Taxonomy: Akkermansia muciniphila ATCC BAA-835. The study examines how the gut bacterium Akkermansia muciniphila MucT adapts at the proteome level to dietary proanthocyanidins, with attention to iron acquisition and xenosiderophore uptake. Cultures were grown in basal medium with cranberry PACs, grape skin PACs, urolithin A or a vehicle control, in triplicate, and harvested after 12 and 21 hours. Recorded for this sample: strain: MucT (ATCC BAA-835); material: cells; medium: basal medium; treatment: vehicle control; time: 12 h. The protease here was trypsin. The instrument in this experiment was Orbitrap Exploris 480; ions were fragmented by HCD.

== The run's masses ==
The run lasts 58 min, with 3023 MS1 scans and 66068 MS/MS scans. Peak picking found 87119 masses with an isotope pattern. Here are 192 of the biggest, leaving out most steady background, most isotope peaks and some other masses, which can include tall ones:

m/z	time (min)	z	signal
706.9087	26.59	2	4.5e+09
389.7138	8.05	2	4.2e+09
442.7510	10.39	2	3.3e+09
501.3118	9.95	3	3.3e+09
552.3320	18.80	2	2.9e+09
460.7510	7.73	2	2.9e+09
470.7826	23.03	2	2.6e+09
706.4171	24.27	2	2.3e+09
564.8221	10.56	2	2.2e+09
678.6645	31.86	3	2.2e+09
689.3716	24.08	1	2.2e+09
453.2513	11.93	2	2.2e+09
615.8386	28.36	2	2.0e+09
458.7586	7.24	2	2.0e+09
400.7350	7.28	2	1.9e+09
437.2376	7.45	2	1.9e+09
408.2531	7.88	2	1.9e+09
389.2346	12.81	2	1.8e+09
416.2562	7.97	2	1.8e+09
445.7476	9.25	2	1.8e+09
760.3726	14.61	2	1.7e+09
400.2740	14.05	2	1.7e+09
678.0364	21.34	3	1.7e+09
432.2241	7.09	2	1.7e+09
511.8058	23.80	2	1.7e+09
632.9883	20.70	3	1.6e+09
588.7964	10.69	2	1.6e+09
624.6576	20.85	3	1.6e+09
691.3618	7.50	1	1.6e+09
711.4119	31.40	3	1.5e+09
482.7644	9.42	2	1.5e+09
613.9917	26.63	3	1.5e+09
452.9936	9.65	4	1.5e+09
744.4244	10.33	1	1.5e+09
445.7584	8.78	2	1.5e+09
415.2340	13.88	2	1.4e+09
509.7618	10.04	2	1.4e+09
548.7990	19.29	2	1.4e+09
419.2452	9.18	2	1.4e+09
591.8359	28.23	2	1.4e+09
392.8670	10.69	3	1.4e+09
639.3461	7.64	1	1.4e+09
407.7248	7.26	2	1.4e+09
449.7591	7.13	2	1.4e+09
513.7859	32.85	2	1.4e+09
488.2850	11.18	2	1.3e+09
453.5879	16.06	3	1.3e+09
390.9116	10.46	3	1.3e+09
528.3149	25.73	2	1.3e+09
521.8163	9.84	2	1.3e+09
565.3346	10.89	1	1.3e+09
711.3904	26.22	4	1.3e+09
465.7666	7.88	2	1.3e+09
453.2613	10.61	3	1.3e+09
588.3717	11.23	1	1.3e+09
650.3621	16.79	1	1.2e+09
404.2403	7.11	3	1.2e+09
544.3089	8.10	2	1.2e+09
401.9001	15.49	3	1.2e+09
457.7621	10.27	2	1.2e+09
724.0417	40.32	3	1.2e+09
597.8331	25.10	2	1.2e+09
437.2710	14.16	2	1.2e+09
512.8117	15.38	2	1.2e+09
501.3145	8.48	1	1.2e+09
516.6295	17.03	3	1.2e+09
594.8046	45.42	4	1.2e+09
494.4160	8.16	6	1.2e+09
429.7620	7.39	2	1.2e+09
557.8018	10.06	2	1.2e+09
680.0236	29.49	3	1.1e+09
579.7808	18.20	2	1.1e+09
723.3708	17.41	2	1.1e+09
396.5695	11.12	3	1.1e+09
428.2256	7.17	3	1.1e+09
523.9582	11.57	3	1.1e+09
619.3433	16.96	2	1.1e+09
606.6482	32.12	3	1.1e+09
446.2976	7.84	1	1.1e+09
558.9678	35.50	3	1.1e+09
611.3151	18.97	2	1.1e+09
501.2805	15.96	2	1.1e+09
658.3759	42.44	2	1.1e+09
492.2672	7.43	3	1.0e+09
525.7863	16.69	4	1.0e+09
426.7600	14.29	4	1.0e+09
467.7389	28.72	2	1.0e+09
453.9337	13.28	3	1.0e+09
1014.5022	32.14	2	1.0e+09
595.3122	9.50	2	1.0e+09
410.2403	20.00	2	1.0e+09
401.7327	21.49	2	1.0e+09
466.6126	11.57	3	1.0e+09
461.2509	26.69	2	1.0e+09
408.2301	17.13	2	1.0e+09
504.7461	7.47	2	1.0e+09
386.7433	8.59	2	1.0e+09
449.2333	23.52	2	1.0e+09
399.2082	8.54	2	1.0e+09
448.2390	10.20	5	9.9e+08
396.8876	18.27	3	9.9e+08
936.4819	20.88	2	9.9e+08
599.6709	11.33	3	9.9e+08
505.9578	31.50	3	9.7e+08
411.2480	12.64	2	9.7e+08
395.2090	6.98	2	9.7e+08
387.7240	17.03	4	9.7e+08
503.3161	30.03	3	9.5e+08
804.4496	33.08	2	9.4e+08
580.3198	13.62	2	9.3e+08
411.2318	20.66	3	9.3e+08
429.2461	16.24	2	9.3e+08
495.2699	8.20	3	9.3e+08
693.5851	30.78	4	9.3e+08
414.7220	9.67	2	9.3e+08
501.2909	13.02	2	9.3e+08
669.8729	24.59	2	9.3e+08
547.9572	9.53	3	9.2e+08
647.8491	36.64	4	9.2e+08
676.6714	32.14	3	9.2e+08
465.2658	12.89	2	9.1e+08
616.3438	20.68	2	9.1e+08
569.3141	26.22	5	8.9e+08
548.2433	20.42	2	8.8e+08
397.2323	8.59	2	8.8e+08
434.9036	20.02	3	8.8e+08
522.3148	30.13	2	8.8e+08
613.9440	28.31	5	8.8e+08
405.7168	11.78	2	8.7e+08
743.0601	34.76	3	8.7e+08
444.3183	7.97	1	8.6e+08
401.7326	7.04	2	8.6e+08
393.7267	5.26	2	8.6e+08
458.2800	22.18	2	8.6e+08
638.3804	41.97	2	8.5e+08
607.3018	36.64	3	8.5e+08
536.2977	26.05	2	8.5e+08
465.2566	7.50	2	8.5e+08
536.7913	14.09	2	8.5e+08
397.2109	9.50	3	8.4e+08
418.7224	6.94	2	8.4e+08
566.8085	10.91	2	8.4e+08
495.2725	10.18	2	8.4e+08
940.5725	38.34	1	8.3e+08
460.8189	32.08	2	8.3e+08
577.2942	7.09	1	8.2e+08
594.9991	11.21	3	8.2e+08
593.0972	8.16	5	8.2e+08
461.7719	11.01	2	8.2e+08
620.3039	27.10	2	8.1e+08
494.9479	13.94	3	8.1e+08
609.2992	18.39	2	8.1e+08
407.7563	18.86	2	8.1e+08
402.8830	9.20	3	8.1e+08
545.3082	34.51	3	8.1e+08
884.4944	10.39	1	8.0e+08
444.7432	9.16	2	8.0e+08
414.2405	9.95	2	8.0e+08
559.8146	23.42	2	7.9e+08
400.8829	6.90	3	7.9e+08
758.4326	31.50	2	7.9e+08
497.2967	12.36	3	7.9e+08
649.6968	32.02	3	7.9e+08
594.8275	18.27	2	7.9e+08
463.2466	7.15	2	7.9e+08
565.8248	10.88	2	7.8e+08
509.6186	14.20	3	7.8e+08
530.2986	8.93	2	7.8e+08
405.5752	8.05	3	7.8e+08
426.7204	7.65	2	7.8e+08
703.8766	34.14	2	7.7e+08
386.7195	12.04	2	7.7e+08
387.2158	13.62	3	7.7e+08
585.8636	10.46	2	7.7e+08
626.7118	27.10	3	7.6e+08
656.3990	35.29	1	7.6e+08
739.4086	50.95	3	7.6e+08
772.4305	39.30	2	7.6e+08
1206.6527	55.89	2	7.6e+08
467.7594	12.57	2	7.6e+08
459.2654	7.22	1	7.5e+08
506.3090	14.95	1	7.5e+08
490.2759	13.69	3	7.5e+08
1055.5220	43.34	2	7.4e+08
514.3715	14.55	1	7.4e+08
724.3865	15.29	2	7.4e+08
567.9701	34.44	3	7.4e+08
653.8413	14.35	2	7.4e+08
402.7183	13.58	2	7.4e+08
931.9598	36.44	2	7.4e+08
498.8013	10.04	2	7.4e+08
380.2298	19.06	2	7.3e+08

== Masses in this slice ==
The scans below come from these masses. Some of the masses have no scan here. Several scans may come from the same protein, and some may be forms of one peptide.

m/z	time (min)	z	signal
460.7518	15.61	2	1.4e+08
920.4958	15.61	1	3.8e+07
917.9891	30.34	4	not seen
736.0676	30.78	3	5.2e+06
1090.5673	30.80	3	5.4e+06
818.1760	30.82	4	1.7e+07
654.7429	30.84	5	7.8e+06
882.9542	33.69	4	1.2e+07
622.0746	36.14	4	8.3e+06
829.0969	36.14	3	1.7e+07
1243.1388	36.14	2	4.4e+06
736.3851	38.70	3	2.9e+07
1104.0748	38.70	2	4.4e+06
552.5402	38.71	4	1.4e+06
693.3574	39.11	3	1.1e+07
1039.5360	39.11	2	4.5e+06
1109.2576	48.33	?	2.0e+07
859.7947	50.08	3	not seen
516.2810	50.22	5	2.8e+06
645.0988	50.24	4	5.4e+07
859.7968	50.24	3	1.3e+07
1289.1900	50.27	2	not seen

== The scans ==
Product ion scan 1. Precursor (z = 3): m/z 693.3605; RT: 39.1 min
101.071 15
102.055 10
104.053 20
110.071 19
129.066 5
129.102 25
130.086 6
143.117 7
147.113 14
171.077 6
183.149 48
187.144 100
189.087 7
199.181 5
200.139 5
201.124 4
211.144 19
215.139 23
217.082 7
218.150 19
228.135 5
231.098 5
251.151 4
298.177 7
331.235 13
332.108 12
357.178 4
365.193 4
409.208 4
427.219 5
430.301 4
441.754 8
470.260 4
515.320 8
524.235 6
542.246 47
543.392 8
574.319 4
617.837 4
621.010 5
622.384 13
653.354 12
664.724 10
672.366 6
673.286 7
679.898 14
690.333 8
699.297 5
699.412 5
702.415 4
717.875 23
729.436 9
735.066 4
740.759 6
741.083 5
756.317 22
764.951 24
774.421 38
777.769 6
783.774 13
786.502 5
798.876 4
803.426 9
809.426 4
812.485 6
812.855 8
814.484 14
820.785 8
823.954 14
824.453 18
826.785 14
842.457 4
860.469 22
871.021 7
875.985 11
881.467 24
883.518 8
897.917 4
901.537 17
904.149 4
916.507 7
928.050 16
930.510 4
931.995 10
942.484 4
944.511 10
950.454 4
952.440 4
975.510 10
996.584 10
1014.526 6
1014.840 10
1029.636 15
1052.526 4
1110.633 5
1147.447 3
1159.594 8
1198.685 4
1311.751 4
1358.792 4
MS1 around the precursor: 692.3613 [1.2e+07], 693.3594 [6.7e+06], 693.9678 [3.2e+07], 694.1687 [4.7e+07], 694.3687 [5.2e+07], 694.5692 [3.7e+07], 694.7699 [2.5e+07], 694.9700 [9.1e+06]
Fragment ions: y10++ at 574.319, y11++ at 617.837, y12++ at 653.354, y13++ at 717.875, y14++ at 774.421, y15++ at 823.954, y16++ at 881.467, y17++ at 931.995, y18++ at 975.510, b2 at 129.066, a2 at 101.071, imm. E at 102.055, y15++ isotope at 824.453
Suggested sequence: GASTDVIEASARAYLNAVNR
P(correct): 0.90
Another precursor seems to contribute: TLPLSEDMTEEDLHNLVAVDTIKDKDLVLAK/5 at m/z 693.97, with y1 at 147.113, b2 at 215.139, y2 at 218.150, y3 at 331.235, y4 at 430.301, y8 at 901.537, y9 at 1029.636, y12 at 1358.792

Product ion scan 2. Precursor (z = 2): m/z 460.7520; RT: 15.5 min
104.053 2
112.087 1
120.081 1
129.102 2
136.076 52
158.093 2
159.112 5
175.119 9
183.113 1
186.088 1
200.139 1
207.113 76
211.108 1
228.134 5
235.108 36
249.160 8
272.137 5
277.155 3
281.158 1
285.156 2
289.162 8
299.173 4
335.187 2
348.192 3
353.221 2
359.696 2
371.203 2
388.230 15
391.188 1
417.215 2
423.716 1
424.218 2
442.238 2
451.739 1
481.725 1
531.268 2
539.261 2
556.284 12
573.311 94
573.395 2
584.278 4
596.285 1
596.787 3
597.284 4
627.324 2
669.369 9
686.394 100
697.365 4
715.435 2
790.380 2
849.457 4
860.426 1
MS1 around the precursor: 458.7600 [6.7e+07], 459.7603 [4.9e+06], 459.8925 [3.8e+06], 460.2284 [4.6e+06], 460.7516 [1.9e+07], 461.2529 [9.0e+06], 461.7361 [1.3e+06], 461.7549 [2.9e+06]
Fragment ions: y1 at 175.119, y2 at 289.162, y3 at 388.230, y5 at 573.311, y6 at 686.394, y7 at 849.457, b2 at 235.108, b3 at 348.192, y1-NH3 at 158.093, y2-NH3 at 272.137, y3-NH3 at 371.203, y4-NH3 at 442.238, y5-NH3 at 556.284, y6-NH3 at 669.369, y6-NH3++ at 335.187, a2 at 207.113, int. NA at 186.088, int. LN-CO at 200.139, int. LN at 228.134, int. YL-CO at 249.160, int. YL at 277.155, int. NAV at 285.156, int. LNA at 299.173, imm. R-NH3 at 112.087, imm. Y at 136.076
Suggested sequence: AYLNAVNR
P(correct): 0.99

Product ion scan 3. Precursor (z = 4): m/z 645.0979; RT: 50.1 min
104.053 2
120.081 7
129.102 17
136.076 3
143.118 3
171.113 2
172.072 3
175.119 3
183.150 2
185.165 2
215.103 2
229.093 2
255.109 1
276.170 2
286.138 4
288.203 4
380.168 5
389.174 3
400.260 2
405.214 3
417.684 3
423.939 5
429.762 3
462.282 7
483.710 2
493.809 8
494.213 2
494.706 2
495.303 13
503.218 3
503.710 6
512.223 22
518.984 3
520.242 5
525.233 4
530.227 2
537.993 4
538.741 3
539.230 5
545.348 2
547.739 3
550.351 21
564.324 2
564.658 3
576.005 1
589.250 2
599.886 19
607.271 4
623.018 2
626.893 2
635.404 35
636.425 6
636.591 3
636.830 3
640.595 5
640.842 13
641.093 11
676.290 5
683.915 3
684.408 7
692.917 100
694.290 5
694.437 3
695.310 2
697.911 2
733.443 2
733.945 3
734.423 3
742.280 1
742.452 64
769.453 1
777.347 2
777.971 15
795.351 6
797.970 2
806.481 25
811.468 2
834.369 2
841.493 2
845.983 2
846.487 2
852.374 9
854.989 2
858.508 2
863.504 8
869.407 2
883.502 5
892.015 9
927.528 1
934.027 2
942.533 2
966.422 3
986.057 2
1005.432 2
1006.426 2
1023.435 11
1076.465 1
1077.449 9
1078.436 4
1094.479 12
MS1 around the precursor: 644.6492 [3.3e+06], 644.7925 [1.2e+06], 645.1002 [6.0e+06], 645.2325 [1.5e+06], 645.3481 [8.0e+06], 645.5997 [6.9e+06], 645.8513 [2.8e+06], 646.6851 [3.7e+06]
Fragment ions: y1 at 175.119, y4 at 545.348, y7 at 858.508, y7++ at 429.762, y8++ at 493.809, y9++ at 550.351, y10++ at 599.886, y10+++ at 400.260, y11++ at 635.404, y11+++ at 423.939, y12++ at 692.917, y12+++ at 462.282, y13++ at 742.452, y13+++ at 495.303, y14++ at 777.971, y14+++ at 518.984, y15++ at 806.481, y15+++ at 537.993, y16++ at 863.504, y16+++ at 576.005, y17++ at 892.015, y18++ at 942.533, y19++ at 986.057, b2 at 276.170, b3 at 405.214, b4 at 520.242, b5 at 607.271, b7 at 795.351, b8 at 852.374, b9 at 966.422, b9++ at 483.710, b10 at 1023.435, b10++ at 512.223, b11 at 1094.479, b11++ at 547.739, y7-NH3 at 841.493, y11-NH3++ at 626.893, y12-H2O++ at 683.915, y12-NH3++ at 684.408, y13-H2O++ at 733.443, y13-NH3++ at 733.945, y15-NH3++ at 797.970, y16-NH3++ at 854.989, y17-NH3++ at 883.502, y18-NH3++ at 934.027, b4-NH3 at 503.218, b6-H2O at 676.290, b7-H2O at 777.347, b7-H2O++ at 389.174, b8-H2O at 834.369, b8-H2O++ at 417.684, b10-H2O at 1005.432, b10-NH3++ at 503.710, b11-H2O at 1076.465, b11-NH3 at 1077.449, b11-H2O++ at 538.741, b11-NH3++ at 539.230, precursor-H2O++++ at 640.595, precursor-NH3++++ at 640.842, int. AV-CO at 143.118, int. AV at 171.113, int. GN at 172.072, int. VD at 215.103, int. GNG at 229.093, int. AVD at 286.138, imm. F at 120.081, precursor-NH3++++ isotope at 641.093
Suggested sequence: KFEDSSTGNGAVDAVIKAIERITR
P(correct): 0.99

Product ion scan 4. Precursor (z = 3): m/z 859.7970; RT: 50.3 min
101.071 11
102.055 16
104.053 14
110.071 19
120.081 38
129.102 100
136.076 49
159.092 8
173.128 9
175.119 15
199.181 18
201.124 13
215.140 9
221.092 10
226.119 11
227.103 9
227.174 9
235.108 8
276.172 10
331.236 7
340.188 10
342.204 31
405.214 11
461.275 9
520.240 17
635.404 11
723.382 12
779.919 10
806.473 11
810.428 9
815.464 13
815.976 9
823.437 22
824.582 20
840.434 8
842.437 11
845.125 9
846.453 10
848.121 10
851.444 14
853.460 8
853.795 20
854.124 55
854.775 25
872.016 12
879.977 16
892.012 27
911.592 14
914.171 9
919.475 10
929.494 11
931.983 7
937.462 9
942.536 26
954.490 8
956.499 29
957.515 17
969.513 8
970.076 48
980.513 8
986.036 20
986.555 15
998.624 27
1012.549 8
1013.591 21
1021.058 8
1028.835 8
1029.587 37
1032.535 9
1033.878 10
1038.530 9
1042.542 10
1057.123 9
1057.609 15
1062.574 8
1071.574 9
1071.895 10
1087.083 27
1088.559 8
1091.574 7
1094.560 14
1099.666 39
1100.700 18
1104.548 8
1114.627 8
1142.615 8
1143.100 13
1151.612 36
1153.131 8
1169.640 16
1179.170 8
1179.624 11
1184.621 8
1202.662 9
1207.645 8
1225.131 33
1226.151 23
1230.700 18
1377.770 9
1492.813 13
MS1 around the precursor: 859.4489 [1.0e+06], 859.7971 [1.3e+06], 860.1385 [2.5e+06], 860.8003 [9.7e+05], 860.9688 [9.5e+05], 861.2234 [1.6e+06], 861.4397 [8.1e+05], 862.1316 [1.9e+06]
Same neutral mass as scan 3, at another charge and at about the same time. Recurring here: that scan's b2, b3, b4, y1, y11++, y15++, y17++ and y18++.
Fragment ions: y1 at 175.119, y11++ at 635.404, y15++ at 806.473, y17++ at 892.012, y18++ at 942.536, y21++ at 1087.083, y23++ at 1225.131, b2 at 276.172, b3 at 405.214, b4 at 520.240, b22++ at 1151.612, y20-NH3++ at 1021.058, b22-NH3++ at 1143.100, precursor-H2O+++ at 853.795, precursor-NH3+++ at 854.124, imm. E at 102.055, imm. F at 120.081
Suggested sequence: KFEDSSTGNGAVDAVIKAIERITR
P(correct): 0.90

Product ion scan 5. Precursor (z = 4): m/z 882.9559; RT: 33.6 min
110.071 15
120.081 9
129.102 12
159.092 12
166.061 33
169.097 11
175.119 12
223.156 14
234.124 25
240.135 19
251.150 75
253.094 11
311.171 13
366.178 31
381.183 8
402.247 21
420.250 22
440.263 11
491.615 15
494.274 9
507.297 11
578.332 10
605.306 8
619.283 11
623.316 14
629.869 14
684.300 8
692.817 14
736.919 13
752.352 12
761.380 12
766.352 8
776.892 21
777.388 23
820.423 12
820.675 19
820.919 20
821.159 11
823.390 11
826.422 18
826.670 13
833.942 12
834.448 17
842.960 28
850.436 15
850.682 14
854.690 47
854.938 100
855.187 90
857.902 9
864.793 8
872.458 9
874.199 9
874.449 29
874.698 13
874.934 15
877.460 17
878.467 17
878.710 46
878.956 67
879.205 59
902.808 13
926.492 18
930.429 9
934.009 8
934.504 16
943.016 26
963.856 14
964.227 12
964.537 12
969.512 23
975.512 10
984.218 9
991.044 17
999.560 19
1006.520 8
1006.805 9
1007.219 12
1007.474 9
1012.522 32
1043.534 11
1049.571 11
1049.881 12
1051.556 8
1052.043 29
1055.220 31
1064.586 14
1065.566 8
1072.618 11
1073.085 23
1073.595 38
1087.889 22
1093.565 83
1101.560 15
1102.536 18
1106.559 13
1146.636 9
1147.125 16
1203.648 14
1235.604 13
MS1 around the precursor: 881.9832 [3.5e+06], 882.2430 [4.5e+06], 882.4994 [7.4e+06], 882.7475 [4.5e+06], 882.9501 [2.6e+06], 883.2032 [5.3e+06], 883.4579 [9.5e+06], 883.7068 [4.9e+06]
Fragment ions: none made
Suggested sequence: unidentified

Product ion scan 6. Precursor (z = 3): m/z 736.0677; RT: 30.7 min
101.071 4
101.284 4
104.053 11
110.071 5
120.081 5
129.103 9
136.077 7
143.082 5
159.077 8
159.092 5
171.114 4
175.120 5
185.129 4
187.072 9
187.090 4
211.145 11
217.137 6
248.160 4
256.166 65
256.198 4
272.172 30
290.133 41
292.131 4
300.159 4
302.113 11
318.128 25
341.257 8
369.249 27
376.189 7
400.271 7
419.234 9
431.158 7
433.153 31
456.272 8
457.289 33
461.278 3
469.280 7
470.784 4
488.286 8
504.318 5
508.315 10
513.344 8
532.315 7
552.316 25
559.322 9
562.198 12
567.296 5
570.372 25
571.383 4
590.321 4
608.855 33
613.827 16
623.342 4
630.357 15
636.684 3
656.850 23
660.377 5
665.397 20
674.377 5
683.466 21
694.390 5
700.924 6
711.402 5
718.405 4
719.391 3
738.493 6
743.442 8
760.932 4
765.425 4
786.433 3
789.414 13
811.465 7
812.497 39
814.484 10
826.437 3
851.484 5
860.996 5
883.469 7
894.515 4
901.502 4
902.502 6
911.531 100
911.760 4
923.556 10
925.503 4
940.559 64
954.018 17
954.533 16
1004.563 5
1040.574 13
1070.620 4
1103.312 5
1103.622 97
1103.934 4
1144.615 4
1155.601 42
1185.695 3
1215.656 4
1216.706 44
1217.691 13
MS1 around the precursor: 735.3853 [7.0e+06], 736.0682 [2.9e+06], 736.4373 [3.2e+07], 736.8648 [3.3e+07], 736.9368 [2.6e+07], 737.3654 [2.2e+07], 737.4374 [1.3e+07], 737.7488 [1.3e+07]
Fragment ions: y5 at 513.344, y7 at 738.493, y9 at 923.556, y10 at 1070.620, y13++ at 711.402, y14++ at 760.932, y15++ at 811.465, y16++ at 860.996, y17++ at 925.503, y18++ at 954.018, b2 at 187.072, b3 at 300.159, y1-H2O at 129.103, a2 at 159.077, imm. Q at 101.071, imm. H at 110.071, imm. F at 120.081
Suggested sequence: DALGEVTVHVDFGQPKPIVGK
P(correct): 0.90
Another precursor seems to contribute: AAILYQEILGKPR/2 at m/z 736.44, with b2 at 143.082, y1 at 175.120, b3 at 256.166, y2 at 272.172, b4 at 369.249, y3 at 400.271, y4 at 457.289, b5 at 532.315, y5 at 570.372, b6 at 660.377, b7 at 789.414, y7 at 812.497, b8 at 902.502, y8 at 940.559, y9 at 1103.622, y10 at 1216.706

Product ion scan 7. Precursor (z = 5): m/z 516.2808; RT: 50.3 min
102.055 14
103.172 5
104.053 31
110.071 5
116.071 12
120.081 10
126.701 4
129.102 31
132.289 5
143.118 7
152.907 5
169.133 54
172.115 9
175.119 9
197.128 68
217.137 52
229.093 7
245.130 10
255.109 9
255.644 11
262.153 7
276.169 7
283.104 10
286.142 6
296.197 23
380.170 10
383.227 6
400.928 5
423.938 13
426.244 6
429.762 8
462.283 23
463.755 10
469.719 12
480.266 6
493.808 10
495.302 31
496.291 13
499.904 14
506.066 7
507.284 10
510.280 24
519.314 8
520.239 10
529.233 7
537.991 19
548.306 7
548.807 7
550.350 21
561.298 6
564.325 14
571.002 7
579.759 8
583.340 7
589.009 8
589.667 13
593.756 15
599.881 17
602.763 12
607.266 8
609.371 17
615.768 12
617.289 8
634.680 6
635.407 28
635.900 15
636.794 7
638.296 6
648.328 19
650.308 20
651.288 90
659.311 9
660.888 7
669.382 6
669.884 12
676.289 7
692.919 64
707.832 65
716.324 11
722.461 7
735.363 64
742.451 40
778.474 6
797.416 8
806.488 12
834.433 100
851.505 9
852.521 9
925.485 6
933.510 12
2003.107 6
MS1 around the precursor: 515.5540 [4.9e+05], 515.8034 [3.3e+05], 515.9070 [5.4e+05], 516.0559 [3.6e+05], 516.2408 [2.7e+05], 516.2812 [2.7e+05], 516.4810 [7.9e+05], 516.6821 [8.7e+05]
Same neutral mass as scan 4, in a different charge state and at about the same time. The peaks in common include scan 4's b2, b4, y1, y11++ and y15++.
Fragment ions: y1 at 175.119, y7++ at 429.762, y8++ at 493.808, y9++ at 550.350, y10++ at 599.881, y11++ at 635.407, y11+++ at 423.938, y12++ at 692.919, y12+++ at 462.283, y13++ at 742.451, y13+++ at 495.302, y15++ at 806.488, y15+++ at 537.991, b2 at 276.169, b4 at 520.239, b5 at 607.266, b6-H2O at 676.289, int. GNG at 229.093, int. AVD at 286.142, imm. E at 102.055, imm. F at 120.081
Suggested sequence: KFEDSSTGNGAVDAVIKAIERITR
P(correct): 0.99

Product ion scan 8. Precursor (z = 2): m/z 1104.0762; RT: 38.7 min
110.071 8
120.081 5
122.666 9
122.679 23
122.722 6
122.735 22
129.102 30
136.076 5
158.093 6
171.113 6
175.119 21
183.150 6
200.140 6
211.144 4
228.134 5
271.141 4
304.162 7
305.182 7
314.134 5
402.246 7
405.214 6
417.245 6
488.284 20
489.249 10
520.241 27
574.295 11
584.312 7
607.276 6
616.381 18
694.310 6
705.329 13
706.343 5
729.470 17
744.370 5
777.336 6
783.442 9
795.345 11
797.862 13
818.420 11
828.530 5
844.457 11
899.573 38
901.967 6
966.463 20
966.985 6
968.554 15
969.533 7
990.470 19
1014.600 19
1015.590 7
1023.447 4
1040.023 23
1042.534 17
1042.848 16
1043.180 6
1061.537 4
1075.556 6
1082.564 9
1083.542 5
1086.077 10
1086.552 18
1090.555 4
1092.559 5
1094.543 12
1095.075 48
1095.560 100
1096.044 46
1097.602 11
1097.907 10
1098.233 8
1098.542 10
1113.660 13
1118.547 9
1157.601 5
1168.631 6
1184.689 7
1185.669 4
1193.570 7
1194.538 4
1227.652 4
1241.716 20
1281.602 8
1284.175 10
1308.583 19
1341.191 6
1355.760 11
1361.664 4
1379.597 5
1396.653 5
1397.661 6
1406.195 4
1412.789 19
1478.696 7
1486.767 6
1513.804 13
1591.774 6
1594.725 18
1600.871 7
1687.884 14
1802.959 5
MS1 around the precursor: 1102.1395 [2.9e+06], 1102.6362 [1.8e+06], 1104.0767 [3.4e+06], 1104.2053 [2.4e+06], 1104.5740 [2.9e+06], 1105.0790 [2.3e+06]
Against scan 3, the neutral mass is about 370.22 Da lighter. Shared peaks include that scan's b3, b4, b5, b7, b10 and y1. Shifted by that mass: scan 3's y7 to 488.284 (y4 here).
Fragment ions: y1 at 175.119, y2 at 304.162, y3 at 417.245, y4 at 488.284, y5 at 616.381, y6 at 729.470, y7 at 828.530, y8 at 899.573, y9 at 1014.600, y10 at 1113.660, y11 at 1184.689, y12 at 1241.716, y13 at 1355.760, y14 at 1412.789, y15 at 1513.804, y16 at 1600.871, y17 at 1687.884, y17++ at 844.457, y18 at 1802.959, y18++ at 901.967, y20++ at 1040.023, b3 at 405.214, b4 at 520.241, b5 at 607.276, b6 at 694.310, b7 at 795.345, b10 at 1023.447, b13 at 1308.583, b14 at 1379.597, b15 at 1478.696, b16 at 1591.774, y1-NH3 at 158.093, b7-H2O at 777.336, precursor-H2O++ at 1095.075, precursor-NH3++ at 1095.560, int. AV at 171.113, int. KA at 200.140, int. GAV at 228.134, imm. F at 120.081
Suggested sequence: KFEDSSTGNGAVDAVIKAIER
P(correct): 0.99

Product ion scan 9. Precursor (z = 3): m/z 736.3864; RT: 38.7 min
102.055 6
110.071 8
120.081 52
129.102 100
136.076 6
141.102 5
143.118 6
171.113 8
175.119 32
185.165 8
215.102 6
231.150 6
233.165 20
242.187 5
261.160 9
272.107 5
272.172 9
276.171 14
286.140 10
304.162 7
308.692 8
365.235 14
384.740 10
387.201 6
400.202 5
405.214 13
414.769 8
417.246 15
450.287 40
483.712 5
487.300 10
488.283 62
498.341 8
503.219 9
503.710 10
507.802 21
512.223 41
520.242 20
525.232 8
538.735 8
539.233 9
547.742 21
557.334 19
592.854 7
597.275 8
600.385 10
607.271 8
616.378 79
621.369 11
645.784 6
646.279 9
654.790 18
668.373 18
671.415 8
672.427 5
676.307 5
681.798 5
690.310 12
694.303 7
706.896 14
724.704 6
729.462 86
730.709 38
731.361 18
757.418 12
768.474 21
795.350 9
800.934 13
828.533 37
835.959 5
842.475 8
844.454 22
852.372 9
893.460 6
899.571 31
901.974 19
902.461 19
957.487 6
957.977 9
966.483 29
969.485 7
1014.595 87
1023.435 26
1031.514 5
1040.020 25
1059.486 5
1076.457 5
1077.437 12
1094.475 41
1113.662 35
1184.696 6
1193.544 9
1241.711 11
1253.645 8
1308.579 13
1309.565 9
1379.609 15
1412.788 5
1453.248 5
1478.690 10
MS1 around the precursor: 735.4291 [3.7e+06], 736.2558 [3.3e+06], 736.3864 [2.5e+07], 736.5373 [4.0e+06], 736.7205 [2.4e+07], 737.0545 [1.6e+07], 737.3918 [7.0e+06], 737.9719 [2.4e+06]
The same neutral mass as scan 8, in a different charge state and at about the same time. Recurring here: scan 8's y9, y10, y11, y12, y14, y17++, y18++ and y20++.
Fragment ions: y1 at 175.119, y2 at 304.162, y3 at 417.246, y4 at 488.283, y5 at 616.378, y5++ at 308.692, y6 at 729.462, y6++ at 365.235, y7 at 828.533, y7++ at 414.769, y8 at 899.571, y8++ at 450.287, y9 at 1014.595, y9++ at 507.802, y10 at 1113.662, y10++ at 557.334, y11 at 1184.696, y11++ at 592.854, y12 at 1241.711, y12++ at 621.369, y14 at 1412.788, y14++ at 706.896, y15++ at 757.418, y16++ at 800.934, y17++ at 844.454, y18++ at 901.974, y19++ at 966.483, y20++ at 1040.020, b2 at 276.171, b3 at 405.214, b4 at 520.242, b5 at 607.271, b6 at 694.303, b7 at 795.350, b8 at 852.372, b9++ at 483.712, b10 at 1023.435, b10++ at 512.223, b11 at 1094.475, b11++ at 547.742, b12 at 1193.544, b12++ at 597.275, b13 at 1308.579, b13++ at 654.790, b14 at 1379.609, b14++ at 690.310, b15 at 1478.690, y18-NH3++ at 893.460, y19-H2O++ at 957.487, y19-NH3++ at 957.977, y20-NH3++ at 1031.514, b3-H2O at 387.201, b4-NH3 at 503.219, b10-NH3++ at 503.710, b11-H2O at 1076.457, b11-NH3 at 1077.437, b11-H2O++ at 538.735, b11-NH3++ at 539.233, b13-H2O++ at 645.784, b13-NH3++ at 646.279, b14-NH3++ at 681.798, precursor-NH3+++ at 730.709, int. AV-CO at 143.118, int. AV at 171.113, int. VD at 215.102, int. IK at 242.187, int. AVD at 286.140, imm. E at 102.055, imm. F at 120.081
Suggested sequence: KFEDSSTGNGAVDAVIKAIER
P(correct): 0.99

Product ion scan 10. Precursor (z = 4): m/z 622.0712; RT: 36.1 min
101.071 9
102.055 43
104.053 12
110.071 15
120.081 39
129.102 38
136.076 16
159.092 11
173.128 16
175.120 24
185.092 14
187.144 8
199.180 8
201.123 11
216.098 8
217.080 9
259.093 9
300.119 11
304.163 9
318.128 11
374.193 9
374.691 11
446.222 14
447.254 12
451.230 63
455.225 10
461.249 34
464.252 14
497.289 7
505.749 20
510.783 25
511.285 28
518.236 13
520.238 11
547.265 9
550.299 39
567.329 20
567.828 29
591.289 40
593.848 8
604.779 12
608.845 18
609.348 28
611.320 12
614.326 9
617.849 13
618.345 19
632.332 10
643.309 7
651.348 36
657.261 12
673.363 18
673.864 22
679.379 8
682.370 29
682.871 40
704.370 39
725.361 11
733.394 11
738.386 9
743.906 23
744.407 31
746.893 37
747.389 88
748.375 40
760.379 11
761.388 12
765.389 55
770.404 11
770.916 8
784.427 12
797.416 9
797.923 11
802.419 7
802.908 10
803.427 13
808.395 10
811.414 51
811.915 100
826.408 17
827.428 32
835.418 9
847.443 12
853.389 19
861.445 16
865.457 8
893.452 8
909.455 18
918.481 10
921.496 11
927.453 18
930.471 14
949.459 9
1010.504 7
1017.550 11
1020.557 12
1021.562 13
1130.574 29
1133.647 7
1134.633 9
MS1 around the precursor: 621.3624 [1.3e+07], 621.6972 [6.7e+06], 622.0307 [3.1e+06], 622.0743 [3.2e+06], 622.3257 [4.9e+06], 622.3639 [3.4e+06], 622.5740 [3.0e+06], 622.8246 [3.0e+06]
Fragment ions: y1 at 175.120, y2 at 304.163, y3 at 451.230, y4 at 550.299, y5 at 651.348, y6 at 765.389, b5 at 614.326, b7 at 784.427, b8 at 921.496, b8++ at 461.249, b9 at 1020.557, b9++ at 510.783, b10 at 1133.647, b10++ at 567.329, b11++ at 617.849, b12++ at 682.370, b13++ at 746.893, b14++ at 811.414, y6-H2O++ at 374.193, b11-H2O++ at 608.845, b12-H2O++ at 673.363, b12-NH3++ at 673.864, b13-NH3++ at 738.386, b14-NH3++ at 802.908, b16-NH3++ at 909.455, int. TV-CO at 173.128, int. TV at 201.123, int. NT at 216.098, int. EE at 259.093, imm. Q at 101.071, imm. E at 102.055, imm. H at 110.071, imm. F at 120.081, b9++ isotope at 511.285, b12++ isotope at 682.871, b9 isotope at 1021.562
Suggested sequence: SRLEQLGHVLTEEEVNTVFER
P(correct): 0.99

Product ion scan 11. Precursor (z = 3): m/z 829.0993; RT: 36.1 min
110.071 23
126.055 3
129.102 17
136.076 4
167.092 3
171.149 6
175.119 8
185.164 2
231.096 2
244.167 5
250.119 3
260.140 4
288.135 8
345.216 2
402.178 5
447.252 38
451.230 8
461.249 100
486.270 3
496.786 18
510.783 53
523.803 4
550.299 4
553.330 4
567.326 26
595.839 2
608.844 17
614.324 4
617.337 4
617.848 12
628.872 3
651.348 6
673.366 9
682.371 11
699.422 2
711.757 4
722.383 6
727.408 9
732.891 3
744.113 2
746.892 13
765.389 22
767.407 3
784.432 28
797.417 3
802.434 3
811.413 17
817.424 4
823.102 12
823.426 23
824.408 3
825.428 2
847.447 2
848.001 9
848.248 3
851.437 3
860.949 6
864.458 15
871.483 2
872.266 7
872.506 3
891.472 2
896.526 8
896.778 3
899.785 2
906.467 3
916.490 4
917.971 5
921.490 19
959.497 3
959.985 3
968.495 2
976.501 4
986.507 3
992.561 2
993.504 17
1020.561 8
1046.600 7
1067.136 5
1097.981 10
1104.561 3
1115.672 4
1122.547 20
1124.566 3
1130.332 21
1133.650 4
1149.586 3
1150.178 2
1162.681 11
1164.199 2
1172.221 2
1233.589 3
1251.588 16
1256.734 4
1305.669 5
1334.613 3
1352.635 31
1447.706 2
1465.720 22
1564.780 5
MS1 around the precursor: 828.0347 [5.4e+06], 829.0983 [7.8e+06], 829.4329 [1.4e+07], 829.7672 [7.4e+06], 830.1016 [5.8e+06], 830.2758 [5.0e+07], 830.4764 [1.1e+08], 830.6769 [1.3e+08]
The same neutral mass as scan 10, at another charge and at about the same time. Shared peaks include scan 10's b12++, b13++, b14++, y1, y3, y4, y5 and y6.
Fragment ions: y1 at 175.119, y3 at 451.230, y4 at 550.299, y5 at 651.348, y6 at 765.389, y7 at 864.458, y8 at 993.504, y9 at 1122.547, y10 at 1251.588, y11 at 1352.635, y12 at 1465.720, y13 at 1564.780, b4 at 486.270, b5 at 614.324, b6 at 727.408, b7 at 784.432, b8 at 921.490, b8++ at 461.249, b9 at 1020.561, b9++ at 510.783, b10 at 1133.650, b10++ at 567.326, b11++ at 617.848, b12++ at 682.371, b13++ at 746.892, b14++ at 811.413, b15++ at 860.949, b16++ at 917.971, b17++ at 968.495, y11-H2O at 1334.613, y12-H2O at 1447.706, b7-NH3 at 767.407, b11-H2O++ at 608.844, b12-H2O++ at 673.366, b17-H2O++ at 959.497, b17-NH3++ at 959.985, a9 at 992.561, precursor-NH3+++ at 823.426, int. TE at 231.096, imm. H at 110.071
Suggested sequence: SRLEQLGHVLTEEEVNTVFER
P(correct): 0.99

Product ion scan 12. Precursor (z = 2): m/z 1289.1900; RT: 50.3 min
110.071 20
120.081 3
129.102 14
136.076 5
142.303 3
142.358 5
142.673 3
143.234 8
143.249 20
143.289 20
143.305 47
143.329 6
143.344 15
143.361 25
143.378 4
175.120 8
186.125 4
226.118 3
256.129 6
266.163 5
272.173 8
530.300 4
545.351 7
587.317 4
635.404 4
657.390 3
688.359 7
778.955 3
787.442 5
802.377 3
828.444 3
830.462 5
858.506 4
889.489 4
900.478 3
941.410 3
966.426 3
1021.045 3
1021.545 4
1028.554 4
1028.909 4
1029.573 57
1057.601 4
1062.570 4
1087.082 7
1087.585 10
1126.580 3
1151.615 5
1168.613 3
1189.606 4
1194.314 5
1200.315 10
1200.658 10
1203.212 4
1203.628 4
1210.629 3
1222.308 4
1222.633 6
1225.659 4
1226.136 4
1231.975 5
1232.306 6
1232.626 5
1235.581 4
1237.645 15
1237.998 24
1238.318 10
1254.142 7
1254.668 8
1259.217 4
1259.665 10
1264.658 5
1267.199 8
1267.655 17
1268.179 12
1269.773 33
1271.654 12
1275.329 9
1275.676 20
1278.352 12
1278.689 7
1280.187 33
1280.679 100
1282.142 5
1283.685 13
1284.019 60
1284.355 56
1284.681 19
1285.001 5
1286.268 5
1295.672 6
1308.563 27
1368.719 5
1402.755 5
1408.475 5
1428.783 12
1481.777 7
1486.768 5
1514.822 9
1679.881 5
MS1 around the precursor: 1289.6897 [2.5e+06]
Same neutral mass as scan 3, at another charge and at about the same time. Shared peaks include scan 3's b9, y1, y4 and y7.
Fragment ions: y1 at 175.120, y4 at 545.351, y7 at 858.506, y20++ at 1029.573, y21++ at 1087.082, b9 at 966.426, b13 at 1308.563, b22++ at 1151.615, y20-NH3++ at 1021.045, precursor-H2O++ at 1280.187, precursor-NH3++ at 1280.679, imm. F at 120.081, y20-NH3++ isotope at 1021.545, y21++ isotope at 1087.585
Suggested sequence: KFEDSSTGNGAVDAVIKAIERITR
P(correct): 0.90

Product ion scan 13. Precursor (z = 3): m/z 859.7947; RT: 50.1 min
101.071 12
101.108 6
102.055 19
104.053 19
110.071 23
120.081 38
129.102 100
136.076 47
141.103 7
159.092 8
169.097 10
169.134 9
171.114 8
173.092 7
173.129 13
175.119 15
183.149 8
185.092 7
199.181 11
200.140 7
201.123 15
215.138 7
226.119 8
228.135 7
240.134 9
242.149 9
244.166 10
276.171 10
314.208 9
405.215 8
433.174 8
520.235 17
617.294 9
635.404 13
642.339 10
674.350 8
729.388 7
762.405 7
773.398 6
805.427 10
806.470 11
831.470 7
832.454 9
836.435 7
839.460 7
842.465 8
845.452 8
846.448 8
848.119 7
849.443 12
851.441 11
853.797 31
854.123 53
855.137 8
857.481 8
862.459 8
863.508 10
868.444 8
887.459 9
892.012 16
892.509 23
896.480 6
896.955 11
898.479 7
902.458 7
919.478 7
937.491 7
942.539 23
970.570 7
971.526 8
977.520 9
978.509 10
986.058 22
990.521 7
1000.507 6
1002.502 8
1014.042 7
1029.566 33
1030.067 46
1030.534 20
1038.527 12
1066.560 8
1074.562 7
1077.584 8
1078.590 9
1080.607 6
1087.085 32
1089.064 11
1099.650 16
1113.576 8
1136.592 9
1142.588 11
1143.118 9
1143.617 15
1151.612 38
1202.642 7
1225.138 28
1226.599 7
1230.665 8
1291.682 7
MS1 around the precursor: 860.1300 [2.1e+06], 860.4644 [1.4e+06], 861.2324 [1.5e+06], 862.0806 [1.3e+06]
The same neutral mass as scan 3, at another charge and at about the same time. The peaks in common include that scan's b4, y1, y11++, y15++, y16++, y17++, y18++ and y19++.
Fragment ions: y1 at 175.119, y11++ at 635.404, y15++ at 806.470, y16++ at 863.508, y17++ at 892.012, y18++ at 942.539, y19++ at 986.058, y20++ at 1029.566, y21++ at 1087.085, y23++ at 1225.138, b2 at 276.171, b3 at 405.215, b4 at 520.235, b22++ at 1151.612, b17-H2O++ at 851.441, b22-H2O++ at 1142.588, a1 at 101.108, precursor-H2O+++ at 853.797, precursor-NH3+++ at 854.123, int. GAV at 228.135, imm. E at 102.055, imm. F at 120.081, y17++ isotope at 892.509, y20++ isotope at 1030.067
Suggested sequence: KFEDSSTGNGAVDAVIKAIERITR
P(correct): 0.99

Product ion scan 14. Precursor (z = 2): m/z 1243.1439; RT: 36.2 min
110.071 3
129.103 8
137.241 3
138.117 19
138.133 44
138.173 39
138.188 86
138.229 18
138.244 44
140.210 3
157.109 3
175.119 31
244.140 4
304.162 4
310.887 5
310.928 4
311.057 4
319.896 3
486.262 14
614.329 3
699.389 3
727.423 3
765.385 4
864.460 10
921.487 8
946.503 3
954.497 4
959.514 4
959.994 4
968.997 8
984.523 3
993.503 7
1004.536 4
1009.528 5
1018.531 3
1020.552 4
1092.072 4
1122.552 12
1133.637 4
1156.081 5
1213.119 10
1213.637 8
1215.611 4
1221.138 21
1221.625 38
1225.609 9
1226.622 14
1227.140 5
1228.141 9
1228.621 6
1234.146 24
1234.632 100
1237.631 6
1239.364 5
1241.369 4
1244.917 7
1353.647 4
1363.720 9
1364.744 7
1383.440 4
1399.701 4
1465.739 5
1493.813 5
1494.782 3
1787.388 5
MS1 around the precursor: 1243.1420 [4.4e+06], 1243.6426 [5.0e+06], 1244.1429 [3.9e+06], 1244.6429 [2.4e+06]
Same neutral mass as scan 11, in a different charge state and at about the same time. Recurring here: that scan's b9, b10, y1, y6, y7, y8, y9 and y12.
Fragment ions: y1 at 175.119, y2 at 304.162, y6 at 765.385, y7 at 864.460, y8 at 993.503, y9 at 1122.552, y12 at 1465.739, b2 at 244.140, b4 at 486.262, b5 at 614.329, b6 at 727.423, b8 at 921.487, b9 at 1020.552, b10 at 1133.637, b12 at 1363.720, b20++ at 1156.081, y1-H2O at 157.109, b17-NH3++ at 959.994, b18-NH3++ at 1009.528, precursor-H2O++ at 1234.146, precursor-NH3++ at 1234.632, imm. H at 110.071
Suggested sequence: SRLEQLGHVLTEEEVNTVFER
P(correct): 0.98

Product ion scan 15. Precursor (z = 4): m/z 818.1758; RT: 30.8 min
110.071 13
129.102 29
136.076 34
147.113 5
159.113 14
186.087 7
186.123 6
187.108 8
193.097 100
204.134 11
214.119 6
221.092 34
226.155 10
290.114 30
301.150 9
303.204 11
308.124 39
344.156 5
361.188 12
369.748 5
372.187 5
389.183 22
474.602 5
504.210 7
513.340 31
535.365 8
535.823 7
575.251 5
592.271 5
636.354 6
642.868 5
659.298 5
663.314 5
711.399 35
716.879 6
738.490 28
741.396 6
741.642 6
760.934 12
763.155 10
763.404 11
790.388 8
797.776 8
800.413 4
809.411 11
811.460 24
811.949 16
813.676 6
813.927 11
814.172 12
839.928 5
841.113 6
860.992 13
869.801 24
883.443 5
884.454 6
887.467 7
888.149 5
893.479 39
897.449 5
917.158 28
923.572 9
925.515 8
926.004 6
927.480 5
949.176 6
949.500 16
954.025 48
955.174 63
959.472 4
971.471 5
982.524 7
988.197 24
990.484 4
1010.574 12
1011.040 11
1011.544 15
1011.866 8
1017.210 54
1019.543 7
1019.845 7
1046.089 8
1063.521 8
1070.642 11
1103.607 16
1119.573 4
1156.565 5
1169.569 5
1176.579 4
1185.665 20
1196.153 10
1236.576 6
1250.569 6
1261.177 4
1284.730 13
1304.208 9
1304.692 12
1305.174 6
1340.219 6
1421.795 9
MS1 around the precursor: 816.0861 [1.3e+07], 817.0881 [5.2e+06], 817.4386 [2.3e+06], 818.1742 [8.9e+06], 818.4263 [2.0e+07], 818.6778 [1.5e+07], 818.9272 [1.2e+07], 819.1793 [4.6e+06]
Compared with scan 6, the neutral mass is about 1063.49 Da heavier. Shared peaks include scan 6's y9, y10, y13++, y14++, y15++, y16++, y17++ and y18++. Moved by the same mass: scan 6's b2 to 1250.569 (b13 here).
Fragment ions: y1 at 147.113, y2 at 204.134, y3 at 303.204, y5 at 513.340, y7 at 738.490, y7++ at 369.748, y9 at 923.572, y10 at 1070.642, y10++ at 535.823, y11 at 1185.665, y12 at 1284.730, y12++ at 642.868, y13 at 1421.795, y13++ at 711.399, y13+++ at 474.602, y14++ at 760.934, y15++ at 811.460, y16++ at 860.992, y17++ at 925.515, y18++ at 954.025, y18+++ at 636.354, y19++ at 1010.574, y20++ at 1046.089, y21++ at 1103.607, y23++ at 1196.153, y23+++ at 797.776, y25++ at 1304.208, y25+++ at 869.801, y26+++ at 893.479, y27+++ at 917.158, y28+++ at 955.174, y29+++ at 988.197, y29++++ at 741.396, y30+++ at 1017.210, y30++++ at 763.155, b2 at 221.092, b3 at 308.124, b6 at 592.271, b7 at 663.314, b13 at 1250.569, y1-H2O at 129.102, y2-H2O at 186.123, y2-NH3 at 187.108, b3-H2O at 290.114, b4-H2O at 389.183, b5-NH3 at 504.210, b6-NH3 at 575.251, a2 at 193.097, precursor-H2O++++ at 813.676, precursor-NH3++++ at 813.927, int. NA at 186.087, int. VN at 214.119, int. PK at 226.155, int. SVN at 301.150, int. NAAS at 344.156, int. SVNA at 372.187, int. PKPIV at 535.365, imm. H at 110.071, imm. Y at 136.076, y29++++ isotope at 741.642, y30++++ isotope at 763.404, precursor-NH3++++ isotope at 814.172
Suggested sequence: GYSVNAASEGKDALGEVTVHVDFGQPKPIVGK
P(correct): 0.99

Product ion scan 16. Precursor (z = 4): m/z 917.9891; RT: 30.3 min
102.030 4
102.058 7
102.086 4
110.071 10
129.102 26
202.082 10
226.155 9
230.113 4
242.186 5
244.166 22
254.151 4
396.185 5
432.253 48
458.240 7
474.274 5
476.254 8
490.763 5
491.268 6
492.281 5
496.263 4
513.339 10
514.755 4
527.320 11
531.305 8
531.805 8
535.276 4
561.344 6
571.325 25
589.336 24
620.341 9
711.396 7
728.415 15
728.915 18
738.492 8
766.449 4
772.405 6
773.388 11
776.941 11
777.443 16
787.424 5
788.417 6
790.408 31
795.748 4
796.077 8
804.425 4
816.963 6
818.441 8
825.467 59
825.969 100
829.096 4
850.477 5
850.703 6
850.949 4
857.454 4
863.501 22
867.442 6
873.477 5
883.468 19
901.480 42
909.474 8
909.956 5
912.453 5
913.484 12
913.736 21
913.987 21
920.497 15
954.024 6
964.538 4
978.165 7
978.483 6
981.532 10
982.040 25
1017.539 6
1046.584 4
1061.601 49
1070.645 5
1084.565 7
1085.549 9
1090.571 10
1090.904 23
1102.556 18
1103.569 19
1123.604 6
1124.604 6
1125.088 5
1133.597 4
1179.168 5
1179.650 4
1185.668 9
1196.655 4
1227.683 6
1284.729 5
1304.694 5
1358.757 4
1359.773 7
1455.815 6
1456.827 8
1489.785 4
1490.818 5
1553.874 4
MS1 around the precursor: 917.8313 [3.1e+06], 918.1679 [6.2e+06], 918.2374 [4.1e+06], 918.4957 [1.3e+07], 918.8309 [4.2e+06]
Compared with scan 15, this peptide measures about 399.25 Da heavier. The peaks in common include scan 15's y5, y7, y10, y11, y12, y13++ and y18++. Moved by the same mass: that scan's b2 to 620.341 (b6 here).
Fragment ions: y5 at 513.339, y7 at 738.492, y10 at 1070.645, y11 at 1185.668, y12 at 1284.729, y13++ at 711.396, y18++ at 954.024, y32+++ at 1090.571, b6 at 620.341, b9 at 920.497, b10++ at 496.263, b24+++ at 795.748, y1-H2O at 129.102, b3-H2O at 254.151, b8-H2O at 788.417, a3 at 244.166, precursor-H2O++++ at 913.484, precursor-NH3++++ at 913.736, imm. H at 110.071, b24+++ isotope at 796.077, precursor-NH3++++ isotope at 913.987, y32+++ isotope at 1090.904
Suggested sequence: GTLKGYSVNAASEGKDALGEVTVHVDFGQPKPIVGK
P(correct): 0.90
Another precursor seems to contribute: SNPPPPSIPGGTPPPPSIPTPPAAPSVPK/3 at m/z 917.83, with b2 at 202.082, y5 at 527.320, y8 at 766.449, b8 at 790.408, y9 at 863.501, y11 at 1061.601, b12 at 1102.556

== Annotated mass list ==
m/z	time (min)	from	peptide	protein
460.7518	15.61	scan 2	AYLNAVNR	leuA
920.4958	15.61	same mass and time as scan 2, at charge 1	AYLNAVNR	leuA
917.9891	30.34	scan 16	GTLKGYSVNAASEGKDALGEVTVHVDFGQPKPIVGK	leuA
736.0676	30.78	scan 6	DALGEVTVHVDFGQPKPIVGK	leuA
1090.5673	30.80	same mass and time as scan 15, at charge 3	GYSVNAASEGKDALGEVTVHVDFGQPKPIVGK	leuA
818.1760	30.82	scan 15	GYSVNAASEGKDALGEVTVHVDFGQPKPIVGK	leuA
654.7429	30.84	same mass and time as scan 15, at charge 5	GYSVNAASEGKDALGEVTVHVDFGQPKPIVGK	leuA
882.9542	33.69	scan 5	unlabelled	-
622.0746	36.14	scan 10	SRLEQLGHVLTEEEVNTVFER	leuA
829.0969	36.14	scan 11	SRLEQLGHVLTEEEVNTVFER	leuA
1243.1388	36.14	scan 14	SRLEQLGHVLTEEEVNTVFER	leuA
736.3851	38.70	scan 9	KFEDSSTGNGAVDAVIKAIER	leuA
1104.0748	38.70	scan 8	KFEDSSTGNGAVDAVIKAIER	leuA
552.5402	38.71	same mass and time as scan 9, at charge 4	KFEDSSTGNGAVDAVIKAIER	leuA
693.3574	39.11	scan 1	GASTDVIEASARAYLNAVNR	leuA
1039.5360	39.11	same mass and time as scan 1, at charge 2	GASTDVIEASARAYLNAVNR	leuA
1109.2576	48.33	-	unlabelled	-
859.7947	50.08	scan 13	KFEDSSTGNGAVDAVIKAIERITR	leuA
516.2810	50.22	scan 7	KFEDSSTGNGAVDAVIKAIERITR	leuA
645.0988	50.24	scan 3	KFEDSSTGNGAVDAVIKAIERITR	leuA
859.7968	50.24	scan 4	KFEDSSTGNGAVDAVIKAIERITR	leuA
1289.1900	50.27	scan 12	KFEDSSTGNGAVDAVIKAIERITR	leuA

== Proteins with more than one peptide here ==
- Scans 1, 2, 3, 4, 6, 7, 8, 9, 10, 11, 12, 13, 14, 15 and 16: 8 peptides of 2-isopropylmalate synthase (leuA, B2ULC1). These scans cover residues 341-361, 419-442 and 445-500 of its 518 residues.